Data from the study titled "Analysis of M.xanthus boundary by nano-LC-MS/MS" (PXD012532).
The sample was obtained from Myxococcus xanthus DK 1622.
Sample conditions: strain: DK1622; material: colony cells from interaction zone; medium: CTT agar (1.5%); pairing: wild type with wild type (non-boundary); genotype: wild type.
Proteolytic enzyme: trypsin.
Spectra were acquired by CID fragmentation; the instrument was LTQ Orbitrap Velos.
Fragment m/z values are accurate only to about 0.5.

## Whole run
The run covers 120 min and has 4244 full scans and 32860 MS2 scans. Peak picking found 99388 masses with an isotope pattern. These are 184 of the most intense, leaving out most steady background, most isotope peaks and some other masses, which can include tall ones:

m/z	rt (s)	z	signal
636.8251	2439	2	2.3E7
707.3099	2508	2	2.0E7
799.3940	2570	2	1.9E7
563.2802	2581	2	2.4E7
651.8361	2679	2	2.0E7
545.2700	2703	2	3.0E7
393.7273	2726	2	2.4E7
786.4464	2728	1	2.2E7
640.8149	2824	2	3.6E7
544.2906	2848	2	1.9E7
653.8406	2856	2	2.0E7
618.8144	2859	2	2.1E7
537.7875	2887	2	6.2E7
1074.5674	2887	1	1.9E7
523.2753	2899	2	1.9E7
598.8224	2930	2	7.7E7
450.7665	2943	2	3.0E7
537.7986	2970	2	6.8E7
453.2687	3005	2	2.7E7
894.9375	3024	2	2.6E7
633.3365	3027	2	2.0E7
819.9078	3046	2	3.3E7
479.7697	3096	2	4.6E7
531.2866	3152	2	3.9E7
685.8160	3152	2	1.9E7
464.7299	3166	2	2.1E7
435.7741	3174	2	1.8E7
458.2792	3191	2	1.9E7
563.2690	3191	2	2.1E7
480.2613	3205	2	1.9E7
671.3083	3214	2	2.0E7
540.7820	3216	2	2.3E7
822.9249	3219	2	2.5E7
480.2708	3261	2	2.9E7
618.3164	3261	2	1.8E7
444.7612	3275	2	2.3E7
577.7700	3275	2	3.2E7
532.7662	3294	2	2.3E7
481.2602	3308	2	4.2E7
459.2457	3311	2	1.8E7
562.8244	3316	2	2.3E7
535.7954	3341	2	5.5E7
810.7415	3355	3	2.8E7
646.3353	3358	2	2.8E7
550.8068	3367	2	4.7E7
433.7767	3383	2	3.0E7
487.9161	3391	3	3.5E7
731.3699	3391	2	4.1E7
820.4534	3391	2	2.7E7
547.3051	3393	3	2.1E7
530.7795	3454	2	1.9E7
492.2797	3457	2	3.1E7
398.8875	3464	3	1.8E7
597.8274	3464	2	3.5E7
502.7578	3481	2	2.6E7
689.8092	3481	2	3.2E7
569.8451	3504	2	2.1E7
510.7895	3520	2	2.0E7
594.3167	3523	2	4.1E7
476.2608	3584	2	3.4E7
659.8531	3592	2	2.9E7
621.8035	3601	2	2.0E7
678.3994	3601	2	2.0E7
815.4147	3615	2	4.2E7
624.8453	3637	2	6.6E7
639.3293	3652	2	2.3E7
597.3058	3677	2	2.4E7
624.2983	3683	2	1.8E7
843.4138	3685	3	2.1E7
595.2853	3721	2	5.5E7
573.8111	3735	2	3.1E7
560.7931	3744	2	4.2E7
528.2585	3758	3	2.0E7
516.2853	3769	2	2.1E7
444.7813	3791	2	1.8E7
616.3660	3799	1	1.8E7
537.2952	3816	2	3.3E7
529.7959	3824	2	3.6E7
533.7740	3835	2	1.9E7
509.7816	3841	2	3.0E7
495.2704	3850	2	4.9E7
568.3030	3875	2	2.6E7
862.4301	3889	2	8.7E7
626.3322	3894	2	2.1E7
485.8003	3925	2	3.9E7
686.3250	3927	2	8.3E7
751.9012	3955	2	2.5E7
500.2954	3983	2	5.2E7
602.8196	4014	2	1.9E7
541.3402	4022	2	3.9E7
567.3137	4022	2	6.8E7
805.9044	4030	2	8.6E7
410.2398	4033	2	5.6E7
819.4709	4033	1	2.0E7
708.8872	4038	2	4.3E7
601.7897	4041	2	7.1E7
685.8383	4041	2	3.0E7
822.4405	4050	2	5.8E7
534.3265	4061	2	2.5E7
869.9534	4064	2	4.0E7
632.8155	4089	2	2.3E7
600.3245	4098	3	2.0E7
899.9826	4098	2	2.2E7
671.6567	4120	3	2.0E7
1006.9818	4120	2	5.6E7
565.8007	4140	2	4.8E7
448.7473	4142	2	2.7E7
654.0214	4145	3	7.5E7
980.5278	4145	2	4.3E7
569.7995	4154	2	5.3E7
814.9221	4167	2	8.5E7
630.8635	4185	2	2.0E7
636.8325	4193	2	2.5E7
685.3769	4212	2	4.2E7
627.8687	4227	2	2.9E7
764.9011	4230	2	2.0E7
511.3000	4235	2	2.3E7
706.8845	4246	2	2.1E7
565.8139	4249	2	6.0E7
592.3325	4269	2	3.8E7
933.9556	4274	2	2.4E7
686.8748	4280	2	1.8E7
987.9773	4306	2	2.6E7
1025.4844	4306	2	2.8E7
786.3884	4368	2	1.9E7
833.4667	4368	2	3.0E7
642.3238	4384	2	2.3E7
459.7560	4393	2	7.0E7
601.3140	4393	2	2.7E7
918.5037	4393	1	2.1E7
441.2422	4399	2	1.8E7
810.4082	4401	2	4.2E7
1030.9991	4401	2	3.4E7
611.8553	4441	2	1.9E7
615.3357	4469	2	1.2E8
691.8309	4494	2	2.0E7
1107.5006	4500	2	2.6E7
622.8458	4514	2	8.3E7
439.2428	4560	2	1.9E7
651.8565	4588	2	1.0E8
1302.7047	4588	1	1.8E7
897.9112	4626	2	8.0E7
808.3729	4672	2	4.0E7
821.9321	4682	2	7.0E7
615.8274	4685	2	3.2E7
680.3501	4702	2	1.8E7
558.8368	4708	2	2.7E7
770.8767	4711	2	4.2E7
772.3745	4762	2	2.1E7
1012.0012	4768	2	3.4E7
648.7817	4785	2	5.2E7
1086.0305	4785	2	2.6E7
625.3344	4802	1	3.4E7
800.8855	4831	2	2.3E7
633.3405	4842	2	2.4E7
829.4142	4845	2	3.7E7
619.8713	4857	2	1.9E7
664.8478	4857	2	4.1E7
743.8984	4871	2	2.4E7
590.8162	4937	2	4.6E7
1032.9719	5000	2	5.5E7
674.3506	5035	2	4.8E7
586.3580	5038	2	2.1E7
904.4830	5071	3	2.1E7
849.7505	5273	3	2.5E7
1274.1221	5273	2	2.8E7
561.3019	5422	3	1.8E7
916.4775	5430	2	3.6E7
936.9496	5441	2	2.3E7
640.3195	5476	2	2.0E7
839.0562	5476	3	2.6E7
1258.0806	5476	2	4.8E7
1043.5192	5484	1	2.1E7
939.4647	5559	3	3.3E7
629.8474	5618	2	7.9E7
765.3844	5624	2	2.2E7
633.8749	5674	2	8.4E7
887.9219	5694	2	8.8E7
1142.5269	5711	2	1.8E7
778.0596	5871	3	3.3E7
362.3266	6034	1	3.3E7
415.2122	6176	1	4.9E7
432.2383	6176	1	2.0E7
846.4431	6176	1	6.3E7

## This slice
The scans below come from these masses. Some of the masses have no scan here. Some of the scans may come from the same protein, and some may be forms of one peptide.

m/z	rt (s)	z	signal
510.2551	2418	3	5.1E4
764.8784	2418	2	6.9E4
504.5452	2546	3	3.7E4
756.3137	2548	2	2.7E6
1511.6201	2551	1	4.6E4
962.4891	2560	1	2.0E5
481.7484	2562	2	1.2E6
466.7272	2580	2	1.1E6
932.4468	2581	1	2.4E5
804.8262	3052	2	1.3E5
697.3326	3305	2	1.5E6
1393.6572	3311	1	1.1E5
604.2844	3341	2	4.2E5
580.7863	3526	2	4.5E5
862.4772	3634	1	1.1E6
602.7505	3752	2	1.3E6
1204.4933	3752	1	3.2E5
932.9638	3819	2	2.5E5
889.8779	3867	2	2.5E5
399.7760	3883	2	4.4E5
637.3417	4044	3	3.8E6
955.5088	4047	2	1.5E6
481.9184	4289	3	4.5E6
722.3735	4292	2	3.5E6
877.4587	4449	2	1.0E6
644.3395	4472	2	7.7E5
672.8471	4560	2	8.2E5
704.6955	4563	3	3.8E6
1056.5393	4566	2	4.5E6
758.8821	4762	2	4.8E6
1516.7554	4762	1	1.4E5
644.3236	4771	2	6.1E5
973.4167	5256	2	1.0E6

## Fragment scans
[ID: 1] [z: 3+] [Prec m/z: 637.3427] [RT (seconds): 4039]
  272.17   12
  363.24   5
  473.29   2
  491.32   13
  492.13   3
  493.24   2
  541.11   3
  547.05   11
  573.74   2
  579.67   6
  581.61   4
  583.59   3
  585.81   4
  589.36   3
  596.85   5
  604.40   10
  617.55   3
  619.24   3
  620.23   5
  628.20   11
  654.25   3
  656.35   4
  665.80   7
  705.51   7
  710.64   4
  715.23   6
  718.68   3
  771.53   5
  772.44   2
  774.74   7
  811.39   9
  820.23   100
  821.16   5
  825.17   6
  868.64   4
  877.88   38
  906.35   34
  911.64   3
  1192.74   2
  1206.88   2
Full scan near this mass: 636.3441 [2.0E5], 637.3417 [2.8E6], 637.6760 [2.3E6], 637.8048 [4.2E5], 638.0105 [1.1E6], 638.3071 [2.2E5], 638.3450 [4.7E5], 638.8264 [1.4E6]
Matched peaks: 363.24: y3; 491.32: y4; 604.40: y5; 705.51: y6; 1192.74: y11; 596.85: y11++; 715.23: y13++; 771.53: y14++; 820.23: y15++; 547.05: y15+++; 877.88: y16++; 906.35: y17++; 272.17: b3; 710.64: b14++; 825.17: b16++; 473.29: y4-H2O; 656.35: y12-H2O++; 811.39: y15-H2O++ or y15-NH3++; 492.13: y4 13C
Call: VGDPIVHPLGGYTLQTSR 99%
Source protein: Lipoprotein (MXAN_1981, Q1DAV7)

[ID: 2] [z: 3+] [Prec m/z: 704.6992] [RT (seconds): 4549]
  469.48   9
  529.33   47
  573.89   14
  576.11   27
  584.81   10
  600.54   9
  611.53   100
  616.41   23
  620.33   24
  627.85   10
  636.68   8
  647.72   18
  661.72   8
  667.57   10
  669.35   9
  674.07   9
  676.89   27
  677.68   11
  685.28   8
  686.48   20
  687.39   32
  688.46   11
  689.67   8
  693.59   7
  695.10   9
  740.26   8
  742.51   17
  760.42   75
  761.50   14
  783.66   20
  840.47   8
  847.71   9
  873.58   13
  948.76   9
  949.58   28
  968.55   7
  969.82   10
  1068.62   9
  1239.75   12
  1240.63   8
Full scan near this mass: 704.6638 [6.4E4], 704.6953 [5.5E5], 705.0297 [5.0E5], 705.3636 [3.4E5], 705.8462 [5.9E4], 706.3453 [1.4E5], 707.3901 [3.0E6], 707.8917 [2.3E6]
Matched peaks: 529.33: y4; 616.41: y5; 760.42: y7; 873.58: y8; 840.47: b9; 968.55: b10; 584.81: b12++; 1239.75: b13; 620.33: b13++; 676.89: b14++; 969.82: b20++; 685.28: y6-H2O; 949.58: y19-H2O++; 576.11: b12-H2O++; 611.53: b13-H2O++; 783.66: b17-H2O++; 761.50: y7 13C; 1240.63: b13 13C
Call: VPAEGGTVEQVTALGSSPAWR 90%
Source protein: Lipoprotein (MXAN_1981, Q1DAV7)

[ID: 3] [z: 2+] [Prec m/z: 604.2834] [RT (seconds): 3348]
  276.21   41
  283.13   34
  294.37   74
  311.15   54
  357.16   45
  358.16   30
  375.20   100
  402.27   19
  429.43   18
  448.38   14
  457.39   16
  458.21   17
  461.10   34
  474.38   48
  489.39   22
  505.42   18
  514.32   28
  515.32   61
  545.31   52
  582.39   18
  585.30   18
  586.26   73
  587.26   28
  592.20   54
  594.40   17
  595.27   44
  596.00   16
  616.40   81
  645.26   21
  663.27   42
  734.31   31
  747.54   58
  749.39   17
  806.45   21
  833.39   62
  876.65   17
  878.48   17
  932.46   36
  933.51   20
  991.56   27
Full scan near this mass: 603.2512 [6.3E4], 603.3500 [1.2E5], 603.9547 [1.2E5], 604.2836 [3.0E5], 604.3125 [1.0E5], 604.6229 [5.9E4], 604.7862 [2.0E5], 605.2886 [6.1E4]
Matched peaks: 276.21: y2; 375.20: y3; 474.38: y4; 545.31: y5; 616.40: y6; 747.54: y7; 876.65: y8; 991.56: y9; 461.10: b4; 592.20: b5; 663.27: b6; 734.31: b7; 833.39: b8; 932.46: b9; 457.39: y4-NH3; 645.26: b6-H2O; 595.27: precursor-H2O++; 933.51: b9 13C
Call: DTDEMAAVVTR 99%
Source protein: Lipoprotein (MXAN_1981, Q1DAV7)

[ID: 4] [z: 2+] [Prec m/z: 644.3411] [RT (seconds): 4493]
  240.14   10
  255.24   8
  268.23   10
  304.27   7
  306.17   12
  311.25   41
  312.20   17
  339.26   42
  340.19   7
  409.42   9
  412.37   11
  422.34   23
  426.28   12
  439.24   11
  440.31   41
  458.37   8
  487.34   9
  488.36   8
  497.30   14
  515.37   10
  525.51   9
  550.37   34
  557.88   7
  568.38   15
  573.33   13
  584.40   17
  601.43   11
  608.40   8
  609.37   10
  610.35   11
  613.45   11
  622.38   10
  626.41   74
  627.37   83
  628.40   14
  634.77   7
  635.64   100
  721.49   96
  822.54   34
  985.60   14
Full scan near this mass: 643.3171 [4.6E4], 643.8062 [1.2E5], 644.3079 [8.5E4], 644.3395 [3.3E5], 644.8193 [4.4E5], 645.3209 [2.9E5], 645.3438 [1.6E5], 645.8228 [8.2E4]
Matched peaks: no assignments
Call: none found

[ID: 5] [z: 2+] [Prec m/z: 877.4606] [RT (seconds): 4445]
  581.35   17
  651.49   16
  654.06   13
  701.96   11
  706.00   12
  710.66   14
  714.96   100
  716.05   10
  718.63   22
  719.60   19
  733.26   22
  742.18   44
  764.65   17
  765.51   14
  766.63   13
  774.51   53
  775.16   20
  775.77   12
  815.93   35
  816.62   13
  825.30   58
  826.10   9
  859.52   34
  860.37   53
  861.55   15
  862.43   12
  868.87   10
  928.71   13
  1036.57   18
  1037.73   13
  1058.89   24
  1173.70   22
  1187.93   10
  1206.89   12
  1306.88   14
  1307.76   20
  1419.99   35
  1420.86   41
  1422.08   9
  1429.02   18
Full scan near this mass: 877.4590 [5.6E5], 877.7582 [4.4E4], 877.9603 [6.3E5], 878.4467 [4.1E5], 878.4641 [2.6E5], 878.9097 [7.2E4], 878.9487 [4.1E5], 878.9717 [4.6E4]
Relative to scan 1, this peptide measures about 156.10 Da lighter. Shared peaks include that scan's b14++ and b16++. Moved by the same mass, divided by the ion's charge: scan 1's y11 to 1036.57 (y10 here), y15++ to 742.18 (y14++ here).
Matched peaks: 1036.57: y10; 1173.70: y11; 742.18: y14++; 581.35: b6; 718.63: b7; 928.71: b9; 1306.88: b13; 654.06: b13++; 1419.99: b14; 710.66: b14++; 774.51: b15++; 825.30: b16++; 1187.93: b12-H2O; 868.87: precursor-H2O++; 1037.73: y10 13C
Call: VGDPIVHPLGGYTLQTS 99%
Source protein: Lipoprotein (MXAN_1981, Q1DAV7)

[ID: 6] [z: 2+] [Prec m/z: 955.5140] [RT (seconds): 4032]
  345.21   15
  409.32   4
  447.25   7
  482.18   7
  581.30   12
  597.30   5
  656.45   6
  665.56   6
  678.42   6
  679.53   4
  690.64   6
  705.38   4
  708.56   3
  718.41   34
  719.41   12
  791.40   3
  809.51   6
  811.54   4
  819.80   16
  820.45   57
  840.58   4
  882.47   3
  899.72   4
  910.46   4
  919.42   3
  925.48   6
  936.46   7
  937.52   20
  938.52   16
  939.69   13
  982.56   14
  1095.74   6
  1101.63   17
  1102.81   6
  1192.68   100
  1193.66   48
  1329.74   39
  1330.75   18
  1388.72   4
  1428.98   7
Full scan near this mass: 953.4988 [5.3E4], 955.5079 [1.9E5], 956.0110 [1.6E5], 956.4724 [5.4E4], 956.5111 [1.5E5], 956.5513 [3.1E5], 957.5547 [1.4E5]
Same neutral mass as scan 1, at another charge and at about the same time. Recurring here: that scan's y6, y11 and y15++.
Matched peaks: 705.38: y6; 925.48: y8; 982.56: y9; 1095.74: y10; 1192.68: y11; 1329.74: y12; 665.56: y12++; 820.45: y15++; 482.18: b5; 581.30: b6; 718.41: b7; 345.21: y3-H2O; 656.45: y12-H2O++; 910.46: b9-H2O; 719.41: b7 13C; 1193.66: y11 13C; 1330.75: y12 13C
Call: VGDPIVHPLGGYTLQTSR 90%
Source protein: Lipoprotein (MXAN_1981, Q1DAV7)

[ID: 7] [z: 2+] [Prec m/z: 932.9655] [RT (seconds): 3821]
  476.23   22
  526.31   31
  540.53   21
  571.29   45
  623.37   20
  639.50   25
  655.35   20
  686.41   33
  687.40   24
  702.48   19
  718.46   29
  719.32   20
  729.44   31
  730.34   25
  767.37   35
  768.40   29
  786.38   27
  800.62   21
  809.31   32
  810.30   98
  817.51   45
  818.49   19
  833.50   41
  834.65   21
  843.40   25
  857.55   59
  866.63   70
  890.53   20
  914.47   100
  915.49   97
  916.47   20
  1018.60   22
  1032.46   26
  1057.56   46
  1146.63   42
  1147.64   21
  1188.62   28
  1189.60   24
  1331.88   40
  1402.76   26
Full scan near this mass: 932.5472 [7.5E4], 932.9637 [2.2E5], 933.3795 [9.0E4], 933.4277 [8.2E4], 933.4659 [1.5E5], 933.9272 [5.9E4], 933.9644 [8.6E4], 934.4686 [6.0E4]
Matched peaks: 719.32: y7; 1032.46: y11; 623.37: b5; 833.50: b7; 890.53: b8; 1018.60: b10; 1146.63: b11; 1402.76: b14; 866.63: b17++; 702.48: b6-H2O; 834.65: b7 13C; 1147.64: b11 13C
Call: IMIHQPLGGAQGQATDID 99%
Source protein: ATP-dependent Clp protease proteolytic subunit 2 (clpP2, O30612)

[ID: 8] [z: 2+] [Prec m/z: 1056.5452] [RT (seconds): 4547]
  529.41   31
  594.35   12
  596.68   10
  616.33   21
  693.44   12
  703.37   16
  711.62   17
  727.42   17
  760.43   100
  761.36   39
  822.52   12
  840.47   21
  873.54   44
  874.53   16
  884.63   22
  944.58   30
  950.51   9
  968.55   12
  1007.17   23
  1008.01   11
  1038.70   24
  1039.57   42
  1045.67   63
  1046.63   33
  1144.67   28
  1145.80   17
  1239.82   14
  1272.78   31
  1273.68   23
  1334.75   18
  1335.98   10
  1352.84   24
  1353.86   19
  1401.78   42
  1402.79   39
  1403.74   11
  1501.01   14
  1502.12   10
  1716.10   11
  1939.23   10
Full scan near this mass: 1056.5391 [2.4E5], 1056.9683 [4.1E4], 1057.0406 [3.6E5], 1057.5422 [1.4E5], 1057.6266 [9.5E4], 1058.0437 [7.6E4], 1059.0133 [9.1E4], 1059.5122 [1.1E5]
The same neutral mass as scan 2, in a different charge state and at about the same time. The peaks in common include that scan's b9, b10, b13, y4, y5, y7 and y8.
Matched peaks: 529.41: y4; 616.33: y5; 703.37: y6; 760.43: y7; 873.54: y8; 944.58: y9; 1045.67: y10; 1144.67: y11; 1272.78: y12; 1401.78: y13; 1501.01: y14; 1716.10: y17; 1007.17: y20++; 711.62: b8; 840.47: b9; 968.55: b10; 1239.82: b13; 1352.84: b14; 594.35: b7-H2O; 693.44: b8-H2O; 822.52: b9-H2O; 950.51: b10-H2O; 1334.75: b14-H2O; 761.36: y7 13C; 874.53: y8 13C; 1046.63: y10 13C; 1145.80: y11 13C; 1273.68: y12 13C; 1353.86: b14 13C; 1402.79: y13 13C; 1502.12: y14 13C
Call: VPAEGGTVEQVTALGSSPAWR 99%
Source protein: Lipoprotein (MXAN_1981, Q1DAV7)

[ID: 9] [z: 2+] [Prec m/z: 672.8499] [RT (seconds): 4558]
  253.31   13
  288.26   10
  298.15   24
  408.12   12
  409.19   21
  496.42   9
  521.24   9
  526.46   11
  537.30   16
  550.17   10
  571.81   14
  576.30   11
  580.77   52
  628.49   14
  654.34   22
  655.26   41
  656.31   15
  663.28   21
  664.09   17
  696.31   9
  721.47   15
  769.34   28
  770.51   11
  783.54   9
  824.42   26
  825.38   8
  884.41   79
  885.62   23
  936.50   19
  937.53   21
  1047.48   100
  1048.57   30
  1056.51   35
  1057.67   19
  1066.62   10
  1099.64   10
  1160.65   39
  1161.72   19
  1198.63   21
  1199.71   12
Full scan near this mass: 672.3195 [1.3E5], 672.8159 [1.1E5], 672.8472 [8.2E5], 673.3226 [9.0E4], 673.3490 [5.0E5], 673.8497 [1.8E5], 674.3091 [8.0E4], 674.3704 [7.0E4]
Matched peaks: 409.19: y3; 537.30: y4; 769.34: y6; 884.41: y7; 1047.48: y8; 1160.65: y9; 580.77: y9++; 298.15: b3; 576.30: b5; 936.50: b8; 1099.64: b9; 1198.63: b10; 770.51: y6 13C; 1048.57: y8 13C; 1161.72: y9 13C; 1199.71: b10 13C
Call: LAIYDTMQYVK 99%
Source protein: ATP-dependent Clp protease proteolytic subunit 2 (clpP2, O30612) (or a close relative)

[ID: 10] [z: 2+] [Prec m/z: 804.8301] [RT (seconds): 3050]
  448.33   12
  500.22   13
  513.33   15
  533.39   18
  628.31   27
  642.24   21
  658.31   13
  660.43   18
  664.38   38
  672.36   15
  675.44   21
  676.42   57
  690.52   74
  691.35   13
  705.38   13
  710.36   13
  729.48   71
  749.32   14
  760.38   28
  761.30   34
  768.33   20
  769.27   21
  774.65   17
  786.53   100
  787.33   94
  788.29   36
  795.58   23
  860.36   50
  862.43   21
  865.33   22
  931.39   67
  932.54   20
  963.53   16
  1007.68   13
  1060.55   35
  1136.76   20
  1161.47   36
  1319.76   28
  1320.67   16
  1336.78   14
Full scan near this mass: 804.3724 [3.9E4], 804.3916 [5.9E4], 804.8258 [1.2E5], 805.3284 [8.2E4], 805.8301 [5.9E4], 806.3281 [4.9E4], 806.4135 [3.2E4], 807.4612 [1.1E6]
Matched peaks: 628.31: y5; 729.48: y6; 860.36: y7; 931.39: y8; 1060.55: y9; 1161.47: y10; 1319.76: y12; 448.33: b4; 749.32: b7; 862.43: b8-H2O; 963.53: b9-H2O; 660.43: y12++ or b6-H2O; 932.54: y8 13C; 1320.67: y12 13C
Call: C(+57.02)EGTTEAMTC(+57.02)QALH 99%
Source protein: Lipoprotein (MXAN_1981, Q1DAV7)

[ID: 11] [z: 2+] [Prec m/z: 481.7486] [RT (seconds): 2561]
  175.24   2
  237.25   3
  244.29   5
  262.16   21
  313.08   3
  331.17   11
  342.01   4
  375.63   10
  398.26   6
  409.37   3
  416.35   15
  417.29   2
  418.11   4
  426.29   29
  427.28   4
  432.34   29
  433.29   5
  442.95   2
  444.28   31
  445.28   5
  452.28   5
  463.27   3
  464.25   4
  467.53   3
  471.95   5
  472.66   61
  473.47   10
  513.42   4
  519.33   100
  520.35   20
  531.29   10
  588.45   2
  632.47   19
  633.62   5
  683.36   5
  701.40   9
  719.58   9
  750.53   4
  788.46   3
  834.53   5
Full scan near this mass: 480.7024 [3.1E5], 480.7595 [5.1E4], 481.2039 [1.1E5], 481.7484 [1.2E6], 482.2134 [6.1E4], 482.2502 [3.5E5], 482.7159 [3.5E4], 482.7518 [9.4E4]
Matched peaks: 175.24: y1; 262.16: y2; 432.34: y4; 519.33: y5; 632.47: y6; 719.58: y7; 834.53: y8; 331.17: b4; 444.28: b5; 531.29: b6; 588.45: b7; 701.40: b8; 788.46: b9; 426.29: b5-H2O; 513.42: b6-H2O; 683.36: b8-H2O; 416.35: a5; 472.66: precursor-H2O++; 427.28: b5-H2O 13C; 433.29: y4 13C; 445.28: b5 13C; 520.35: y5 13C; 633.62: y6 13C
Call: AGDSISGISR 99%
Source protein: Lipoprotein (MXAN_1981, Q1DAV7)

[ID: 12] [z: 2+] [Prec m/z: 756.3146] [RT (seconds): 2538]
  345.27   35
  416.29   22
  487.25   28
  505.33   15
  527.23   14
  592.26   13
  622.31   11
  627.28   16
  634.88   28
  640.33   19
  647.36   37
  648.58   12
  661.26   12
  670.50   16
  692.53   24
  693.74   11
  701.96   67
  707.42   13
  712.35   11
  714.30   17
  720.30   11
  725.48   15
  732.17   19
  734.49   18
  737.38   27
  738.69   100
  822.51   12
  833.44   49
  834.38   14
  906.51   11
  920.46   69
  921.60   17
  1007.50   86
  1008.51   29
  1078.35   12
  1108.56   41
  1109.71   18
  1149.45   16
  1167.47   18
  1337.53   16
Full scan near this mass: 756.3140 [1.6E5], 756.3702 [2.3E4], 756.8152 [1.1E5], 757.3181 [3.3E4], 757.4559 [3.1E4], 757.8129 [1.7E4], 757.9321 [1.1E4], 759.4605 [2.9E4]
Matched peaks: 345.27: y3; 416.29: y4; 647.36: y6; 833.44: y8; 920.46: y9; 1007.50: y10; 1108.56: y11; 634.88: y12++; 670.50: y13++; 505.33: b5; 592.26: b6; 1167.47: b12; 1337.53: b14; 661.26: b7-H2O; 1078.35: b11-H2O; 1149.45: b12-H2O; 487.25: y5 or b5-H2O; 834.38: y8 13C; 921.60: y9 13C; 1008.51: y10 13C; 1109.71: y11 13C
Call: GDAC(+57.02)TSSADC(+57.02)AAGLR 99%
Source protein: Lipoprotein (MXAN_1981, Q1DAV7)

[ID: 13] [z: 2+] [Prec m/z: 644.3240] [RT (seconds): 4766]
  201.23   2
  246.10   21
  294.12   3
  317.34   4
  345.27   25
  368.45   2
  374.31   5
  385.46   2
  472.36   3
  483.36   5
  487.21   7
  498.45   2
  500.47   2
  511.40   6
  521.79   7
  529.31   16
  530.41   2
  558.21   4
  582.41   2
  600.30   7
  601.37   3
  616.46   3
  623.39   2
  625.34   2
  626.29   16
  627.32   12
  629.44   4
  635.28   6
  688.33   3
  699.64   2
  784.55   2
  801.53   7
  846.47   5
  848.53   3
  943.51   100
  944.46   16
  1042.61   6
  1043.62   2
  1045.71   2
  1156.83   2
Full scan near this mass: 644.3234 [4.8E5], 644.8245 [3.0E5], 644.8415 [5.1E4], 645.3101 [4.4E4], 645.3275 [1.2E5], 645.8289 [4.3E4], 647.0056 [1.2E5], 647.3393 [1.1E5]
Matched peaks: 487.21: y4; 600.30: y5; 846.47: y7; 943.51: y8; 472.36: y8++; 1042.61: y9; 521.79: y9++; 246.10: b2; 345.27: b3; 688.33: b6; 801.53: b7; 582.41: y5-H2O; 784.55: b7-NH3; 635.28: precursor-H2O++; 601.37: y5 13C; 944.46: y8 13C; 1043.62: y9 13C
Call: MNVPFVIETTH 99%
Source protein: ATP-dependent Clp protease proteolytic subunit 2 (clpP2, O30612)

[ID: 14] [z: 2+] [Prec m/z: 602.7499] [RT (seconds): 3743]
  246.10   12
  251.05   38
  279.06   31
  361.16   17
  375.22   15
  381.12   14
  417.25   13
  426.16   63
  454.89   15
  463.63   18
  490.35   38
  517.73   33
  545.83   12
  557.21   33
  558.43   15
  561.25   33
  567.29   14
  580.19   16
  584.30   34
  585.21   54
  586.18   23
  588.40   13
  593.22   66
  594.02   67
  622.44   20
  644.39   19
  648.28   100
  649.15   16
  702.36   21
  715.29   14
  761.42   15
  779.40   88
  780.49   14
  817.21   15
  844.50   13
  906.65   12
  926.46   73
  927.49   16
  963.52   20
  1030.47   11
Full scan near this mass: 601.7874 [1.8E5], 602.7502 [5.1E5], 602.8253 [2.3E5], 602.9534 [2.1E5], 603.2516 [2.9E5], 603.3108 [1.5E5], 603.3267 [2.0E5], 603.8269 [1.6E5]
Matched peaks: 246.10: y2; 361.16: y3; 490.35: y4; 561.25: y5; 648.28: y6; 779.40: y7; 926.46: y8; 463.63: y8++; 279.06: b2; 426.16: b3; 557.21: b4; 644.39: b5; 715.29: b6; 1030.47: b9; 761.42: y7-H2O; 454.89: y8-H2O++; 251.05: a2; 594.02: precursor-H2O++; 649.15: y6 13C; 780.49: y7 13C; 927.49: y8 13C
Call: DYFMSAEDAR 99%
Source protein: ATP-dependent Clp protease proteolytic subunit 2 (clpP2, O30612)

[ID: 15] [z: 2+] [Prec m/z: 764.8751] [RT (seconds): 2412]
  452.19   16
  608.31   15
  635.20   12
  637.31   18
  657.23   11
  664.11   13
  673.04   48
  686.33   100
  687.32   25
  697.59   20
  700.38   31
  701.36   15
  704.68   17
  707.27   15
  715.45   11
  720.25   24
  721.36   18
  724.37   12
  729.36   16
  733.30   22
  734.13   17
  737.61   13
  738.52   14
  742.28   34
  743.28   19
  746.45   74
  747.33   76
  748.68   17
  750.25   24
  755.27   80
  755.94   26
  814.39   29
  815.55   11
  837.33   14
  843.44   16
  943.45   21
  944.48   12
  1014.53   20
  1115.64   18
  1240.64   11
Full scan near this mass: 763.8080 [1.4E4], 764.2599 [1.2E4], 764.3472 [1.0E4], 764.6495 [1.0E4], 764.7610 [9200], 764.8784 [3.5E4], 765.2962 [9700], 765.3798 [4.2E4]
Matched peaks: 452.19: y3; 686.33: y5; 814.39: y6; 943.45: y7; 1014.53: y8; 1115.64: y9; 637.31: y11++; 673.04: y12++; 729.36: y13++; 715.45: b8; 843.44: b9; 1240.64: b12; 755.94: precursor-H2O++; 687.32: y5 13C; 815.55: y6 13C; 944.48: y7 13C
Call: AIAGTTAEQPHYNR 99%
Source protein: Lipoprotein (MXAN_1981, Q1DAV7)

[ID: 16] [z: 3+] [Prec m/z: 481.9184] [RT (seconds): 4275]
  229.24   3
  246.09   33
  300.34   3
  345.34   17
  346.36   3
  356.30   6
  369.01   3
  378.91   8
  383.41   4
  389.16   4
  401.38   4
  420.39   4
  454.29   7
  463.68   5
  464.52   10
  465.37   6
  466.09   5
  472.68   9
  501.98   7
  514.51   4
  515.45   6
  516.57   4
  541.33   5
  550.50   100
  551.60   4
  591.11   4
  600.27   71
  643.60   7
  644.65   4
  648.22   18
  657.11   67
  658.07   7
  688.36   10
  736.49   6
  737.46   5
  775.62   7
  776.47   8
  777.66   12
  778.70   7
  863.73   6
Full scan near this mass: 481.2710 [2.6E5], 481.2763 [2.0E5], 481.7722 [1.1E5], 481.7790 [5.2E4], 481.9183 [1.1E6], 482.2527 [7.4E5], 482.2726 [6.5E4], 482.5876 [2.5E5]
Compared with scan 13, this peptide measures about 156.10 Da heavier. The peaks in common include that scan's b2, b3 and b6. Shifted by that mass, divided by the ion's charge: scan 13's y8++ to 550.50 (y9++ here), y9++ to 600.27 (y10++ here).
Matched peaks: 514.51: y4; 378.91: y6++; 501.98: y8++; 550.50: y9++; 600.27: y10++; 657.11: y11++; 246.09: b2; 345.34: b3; 688.36: b6; 401.38: b7++; 648.22: y11-H2O++
Call: MNVPFVIETTHR 99%
Source protein: ATP-dependent Clp protease proteolytic subunit 2 (clpP2, O30612)

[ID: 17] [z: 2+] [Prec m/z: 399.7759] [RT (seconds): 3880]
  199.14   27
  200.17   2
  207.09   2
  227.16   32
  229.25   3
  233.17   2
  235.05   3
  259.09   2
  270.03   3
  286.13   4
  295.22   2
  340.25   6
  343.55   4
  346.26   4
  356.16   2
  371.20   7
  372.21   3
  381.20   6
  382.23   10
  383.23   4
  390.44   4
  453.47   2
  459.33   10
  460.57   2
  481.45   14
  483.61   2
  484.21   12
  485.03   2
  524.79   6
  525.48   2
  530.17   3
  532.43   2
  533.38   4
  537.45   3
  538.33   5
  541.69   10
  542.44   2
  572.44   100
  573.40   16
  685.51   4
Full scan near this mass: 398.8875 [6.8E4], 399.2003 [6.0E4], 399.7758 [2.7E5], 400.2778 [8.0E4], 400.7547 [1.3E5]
Matched peaks: 346.26: y4; 459.33: y5; 572.44: y6; 685.51: y7; 227.16: b2; 340.25: b3; 453.47: b4; 199.14: a2; 573.40: y6 13C
Call: LLLLAGAK 99%
Source protein: ATP-dependent Clp protease proteolytic subunit 2 (clpP2, O30612)

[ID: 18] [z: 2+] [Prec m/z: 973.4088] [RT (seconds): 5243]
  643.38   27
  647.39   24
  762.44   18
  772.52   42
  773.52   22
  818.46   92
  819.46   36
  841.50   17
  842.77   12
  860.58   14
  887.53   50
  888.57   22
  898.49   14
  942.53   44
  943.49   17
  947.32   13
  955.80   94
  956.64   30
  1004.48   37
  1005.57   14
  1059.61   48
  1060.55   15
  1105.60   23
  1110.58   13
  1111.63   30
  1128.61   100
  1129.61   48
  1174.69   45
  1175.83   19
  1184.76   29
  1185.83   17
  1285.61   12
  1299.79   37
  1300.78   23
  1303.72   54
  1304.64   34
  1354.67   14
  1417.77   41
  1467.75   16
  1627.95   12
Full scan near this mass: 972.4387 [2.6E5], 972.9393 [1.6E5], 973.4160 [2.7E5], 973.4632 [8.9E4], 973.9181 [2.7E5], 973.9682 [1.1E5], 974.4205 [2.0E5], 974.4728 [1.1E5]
Matched peaks: 818.46: y8; 1004.48: y10; 1105.60: y11; 1303.72: y13; 1417.77: y14; 643.38: b5; 841.50: b7; 942.53: b8; 1128.61: b10; 1354.67: b12; 1467.75: b13; 1627.95: b14; 1285.61: y13-H2O; 1110.58: b10-H2O; 1111.63: b10-NH3; 819.46: y8 13C; 943.49: b8 13C; 1005.57: y10 13C; 1129.61: b10 13C; 1304.64: y13 13C
Call: AYFFNPTTGEPELC(+57.02)GAGD 99%
Source protein: Lipoprotein (MXAN_1981, Q1DAV7)

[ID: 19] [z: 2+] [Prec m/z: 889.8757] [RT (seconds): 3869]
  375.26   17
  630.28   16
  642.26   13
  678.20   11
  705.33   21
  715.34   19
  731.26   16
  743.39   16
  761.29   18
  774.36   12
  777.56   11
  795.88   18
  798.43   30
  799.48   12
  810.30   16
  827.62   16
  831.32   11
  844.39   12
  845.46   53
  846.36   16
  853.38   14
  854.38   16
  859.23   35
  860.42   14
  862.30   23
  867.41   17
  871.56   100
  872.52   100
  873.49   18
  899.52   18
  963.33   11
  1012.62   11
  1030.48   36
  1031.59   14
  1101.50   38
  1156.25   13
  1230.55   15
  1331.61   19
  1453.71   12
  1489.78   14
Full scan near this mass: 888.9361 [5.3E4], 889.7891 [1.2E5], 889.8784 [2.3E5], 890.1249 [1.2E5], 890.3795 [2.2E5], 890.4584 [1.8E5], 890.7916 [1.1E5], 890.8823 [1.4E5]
Compared with scan 10, the neutral mass is about 170.09 Da heavier. Shifted by that mass: that scan's y5 to 798.43 (y7 here), y6 to 899.52 (y8 here), y7 to 1030.48 (y9 here), y8 to 1101.50 (y10 here), y9 to 1230.55 (y11 here).
Matched peaks: 798.43: y7; 899.52: y8; 1030.48: y9; 1101.50: y10; 1230.55: y11; 1331.61: y12; 1489.78: y14; 678.20: b6; 1453.71: b13; 795.88: b14++; 845.46: b15++; 731.26: b7-H2O; 862.30: b8-H2O; 963.33: b9-H2O; 799.48: y7 13C; 1031.59: y9 13C
Call: C(+57.02)EGTTEAMTC(+57.02)QALHVA 99%
Source protein: Lipoprotein (MXAN_1981, Q1DAV7)

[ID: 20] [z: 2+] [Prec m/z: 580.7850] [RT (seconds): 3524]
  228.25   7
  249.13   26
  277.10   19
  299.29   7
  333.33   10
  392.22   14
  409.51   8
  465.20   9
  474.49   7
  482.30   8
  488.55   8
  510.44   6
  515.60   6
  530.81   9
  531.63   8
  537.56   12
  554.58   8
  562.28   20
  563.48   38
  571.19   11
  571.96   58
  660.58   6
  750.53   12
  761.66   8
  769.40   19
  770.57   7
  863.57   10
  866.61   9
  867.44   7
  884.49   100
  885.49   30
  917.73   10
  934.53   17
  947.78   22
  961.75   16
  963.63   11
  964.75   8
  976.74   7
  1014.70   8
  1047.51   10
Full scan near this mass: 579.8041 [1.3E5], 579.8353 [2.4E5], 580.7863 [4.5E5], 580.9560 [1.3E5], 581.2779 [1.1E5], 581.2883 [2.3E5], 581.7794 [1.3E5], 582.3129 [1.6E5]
Relative to scan 9, the neutral mass is about 184.13 Da lighter. Shared peaks include that scan's y6, y7 and y8. Moved by the same mass: that scan's b5 to 392.22 (b3 here).
Matched peaks: 769.40: y6; 884.49: y7; 1047.51: y8; 277.10: b2; 392.22: b3; 228.25: y2-H2O; 249.13: a2; 571.96: precursor-H2O++; 770.57: y6 13C; 885.49: y7 13C
Call: IYDTMQYVK 99%
Source protein: ATP-dependent Clp protease proteolytic subunit 2 (clpP2, O30612) (or a close relative)

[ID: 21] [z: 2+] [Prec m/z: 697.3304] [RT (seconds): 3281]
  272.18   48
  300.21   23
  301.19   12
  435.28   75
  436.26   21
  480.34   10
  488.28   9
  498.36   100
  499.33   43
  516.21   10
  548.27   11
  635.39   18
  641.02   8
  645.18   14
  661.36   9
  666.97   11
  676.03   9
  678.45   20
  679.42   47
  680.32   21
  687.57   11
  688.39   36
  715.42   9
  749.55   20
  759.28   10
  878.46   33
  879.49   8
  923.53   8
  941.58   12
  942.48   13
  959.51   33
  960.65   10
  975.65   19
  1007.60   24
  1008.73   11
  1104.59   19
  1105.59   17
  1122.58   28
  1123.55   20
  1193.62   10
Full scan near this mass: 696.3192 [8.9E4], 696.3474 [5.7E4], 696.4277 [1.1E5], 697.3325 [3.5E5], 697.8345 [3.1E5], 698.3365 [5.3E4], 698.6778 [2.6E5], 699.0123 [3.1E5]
Matched peaks: 272.18: y2; 435.28: y3; 548.27: y4; 635.39: y5; 749.55: y6; 878.46: y7; 1007.60: y8; 1193.62: y10; 641.02: y11++; 516.21: b5; 645.18: b6; 759.28: b7; 959.51: b9; 1122.58: b10; 498.36: b5-H2O; 942.48: b9-NH3; 1104.59: b10-H2O; 488.28: a5; 688.39: precursor-H2O++; 436.26: y3 13C; 499.33: b5-H2O 13C; 879.49: y7 13C; 960.65: b9 13C; 1008.73: y8 13C; 1123.55: b10 13C
Call: LSDAEENSLYPR 99%
Source protein: Lipoprotein (MXAN_1981, Q1DAV7)

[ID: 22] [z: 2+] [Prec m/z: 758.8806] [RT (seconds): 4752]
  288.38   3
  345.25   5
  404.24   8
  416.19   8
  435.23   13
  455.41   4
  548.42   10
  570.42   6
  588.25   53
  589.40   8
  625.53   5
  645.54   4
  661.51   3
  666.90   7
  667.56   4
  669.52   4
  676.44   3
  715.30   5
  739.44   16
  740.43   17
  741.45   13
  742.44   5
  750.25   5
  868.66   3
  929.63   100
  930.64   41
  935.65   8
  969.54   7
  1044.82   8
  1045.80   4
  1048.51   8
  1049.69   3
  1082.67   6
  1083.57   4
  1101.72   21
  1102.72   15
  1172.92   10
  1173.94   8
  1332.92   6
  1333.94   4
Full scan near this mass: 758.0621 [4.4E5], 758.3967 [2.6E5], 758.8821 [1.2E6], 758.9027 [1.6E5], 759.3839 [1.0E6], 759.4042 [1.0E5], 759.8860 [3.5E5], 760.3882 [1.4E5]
Matched peaks: 288.38: y2; 435.23: y3; 548.42: y4; 661.51: y5; 929.63: y8; 1044.82: y9; 1101.72: y10; 1172.92: y11; 1332.92: y12; 666.90: y12++; 345.25: b3; 416.19: b4; 588.25: b6; 969.54: b10; 1082.67: b11; 455.41: b5-H2O; 570.42: b6-H2O; 589.40: b6 13C; 930.64: y8 13C; 1045.80: y9 13C; 1102.72: y10 13C; 1173.94: y11 13C; 1333.94: y12 13C
Call: SPC(+57.02)AGDPGNIIFLR 99%
Source protein: Lipoprotein (MXAN_1981, Q1DAV7)

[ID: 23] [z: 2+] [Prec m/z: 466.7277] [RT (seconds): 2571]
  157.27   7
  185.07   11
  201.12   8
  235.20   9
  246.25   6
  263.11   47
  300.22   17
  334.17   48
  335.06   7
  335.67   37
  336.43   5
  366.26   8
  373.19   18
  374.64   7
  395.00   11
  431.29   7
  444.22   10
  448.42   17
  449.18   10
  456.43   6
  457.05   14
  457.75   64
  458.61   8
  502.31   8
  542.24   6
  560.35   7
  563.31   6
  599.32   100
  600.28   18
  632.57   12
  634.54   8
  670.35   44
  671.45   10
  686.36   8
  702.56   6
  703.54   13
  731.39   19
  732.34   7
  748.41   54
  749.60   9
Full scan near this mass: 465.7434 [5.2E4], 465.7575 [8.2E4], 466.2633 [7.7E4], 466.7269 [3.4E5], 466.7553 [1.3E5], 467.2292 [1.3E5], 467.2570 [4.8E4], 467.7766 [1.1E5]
Matched peaks: 373.19: y3; 502.31: y4; 599.32: y5; 300.22: y5++; 670.35: y6; 335.67: y6++; 263.11: b2; 334.17: b3; 431.29: b4; 560.35: b5; 542.24: b5-H2O; 235.20: a2; 457.75: precursor-H2O++; 600.28: y5 13C; 671.45: y6 13C
Call: FDAPEPTR 99%
Source protein: Lipoprotein (MXAN_1981, Q1DAV7)

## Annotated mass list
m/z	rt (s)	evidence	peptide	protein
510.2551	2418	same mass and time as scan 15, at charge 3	AIAGTTAEQPHYNR	Lipoprotein (Q1DAV7)
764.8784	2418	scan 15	AIAGTTAEQPHYNR	Lipoprotein (Q1DAV7)
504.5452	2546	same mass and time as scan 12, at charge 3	GDAC(+57.02)TSSADC(+57.02)AAGLR	Lipoprotein (Q1DAV7)
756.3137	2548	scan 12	GDAC(+57.02)TSSADC(+57.02)AAGLR	Lipoprotein (Q1DAV7)
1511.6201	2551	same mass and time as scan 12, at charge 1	GDAC(+57.02)TSSADC(+57.02)AAGLR	Lipoprotein (Q1DAV7)
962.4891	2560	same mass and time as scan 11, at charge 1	AGDSISGISR	Lipoprotein (Q1DAV7)
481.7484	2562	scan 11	AGDSISGISR	Lipoprotein (Q1DAV7)
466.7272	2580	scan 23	FDAPEPTR	Lipoprotein (Q1DAV7)
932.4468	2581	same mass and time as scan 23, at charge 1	FDAPEPTR	Lipoprotein (Q1DAV7)
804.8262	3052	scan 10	C(+57.02)EGTTEAMTC(+57.02)QALH	Lipoprotein (Q1DAV7)
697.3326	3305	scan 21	LSDAEENSLYPR	Lipoprotein (Q1DAV7)
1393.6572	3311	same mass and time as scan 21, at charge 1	LSDAEENSLYPR	Lipoprotein (Q1DAV7)
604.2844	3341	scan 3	DTDEMAAVVTR	Lipoprotein (Q1DAV7)
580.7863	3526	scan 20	IYDTMQYVK	clpP2 (or a close relative)
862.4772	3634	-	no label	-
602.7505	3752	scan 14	DYFMSAEDAR	clpP2
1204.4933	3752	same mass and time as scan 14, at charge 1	DYFMSAEDAR	clpP2
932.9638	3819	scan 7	IMIHQPLGGAQGQATDID	clpP2
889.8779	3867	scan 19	C(+57.02)EGTTEAMTC(+57.02)QALHVA	Lipoprotein (Q1DAV7)
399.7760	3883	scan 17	LLLLAGAK	clpP2
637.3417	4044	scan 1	VGDPIVHPLGGYTLQTSR	Lipoprotein (Q1DAV7)
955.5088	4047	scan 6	VGDPIVHPLGGYTLQTSR	Lipoprotein (Q1DAV7)
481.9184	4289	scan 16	MNVPFVIETTHR	clpP2
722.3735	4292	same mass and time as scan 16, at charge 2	MNVPFVIETTHR	clpP2
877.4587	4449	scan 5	VGDPIVHPLGGYTLQTS	Lipoprotein (Q1DAV7)
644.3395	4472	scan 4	no label	-
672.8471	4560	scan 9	LAIYDTMQYVK	clpP2 (or a close relative)
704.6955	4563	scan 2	VPAEGGTVEQVTALGSSPAWR	Lipoprotein (Q1DAV7)
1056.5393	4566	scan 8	VPAEGGTVEQVTALGSSPAWR	Lipoprotein (Q1DAV7)
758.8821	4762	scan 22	SPC(+57.02)AGDPGNIIFLR	Lipoprotein (Q1DAV7)
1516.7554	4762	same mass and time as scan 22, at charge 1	SPC(+57.02)AGDPGNIIFLR	Lipoprotein (Q1DAV7)
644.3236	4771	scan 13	MNVPFVIETTH	clpP2
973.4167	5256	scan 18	AYFFNPTTGEPELC(+57.02)GAGD	Lipoprotein (Q1DAV7)

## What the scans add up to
- Scans 1, 2, 3, 5, 6, 8, 10, 11, 12, 15, 18, 19, 21, 22 and 23: 13 peptides of Lipoprotein (MXAN_1981, Q1DAV7). These scans cover residues 109-139, 145-175, 246-276, 303-316, 385-416 and 469-486 of its 497 residues.
- Scans 7, 9, 13, 14, 16, 17 and 20: 7 peptides of ATP-dependent Clp protease proteolytic subunit 2 (clpP2, O30612). These scans cover residues 1-12, 74-84, 101-108, 119-136 and 171-180 of its 203 residues. 2 of the peptides could also come from a close relative.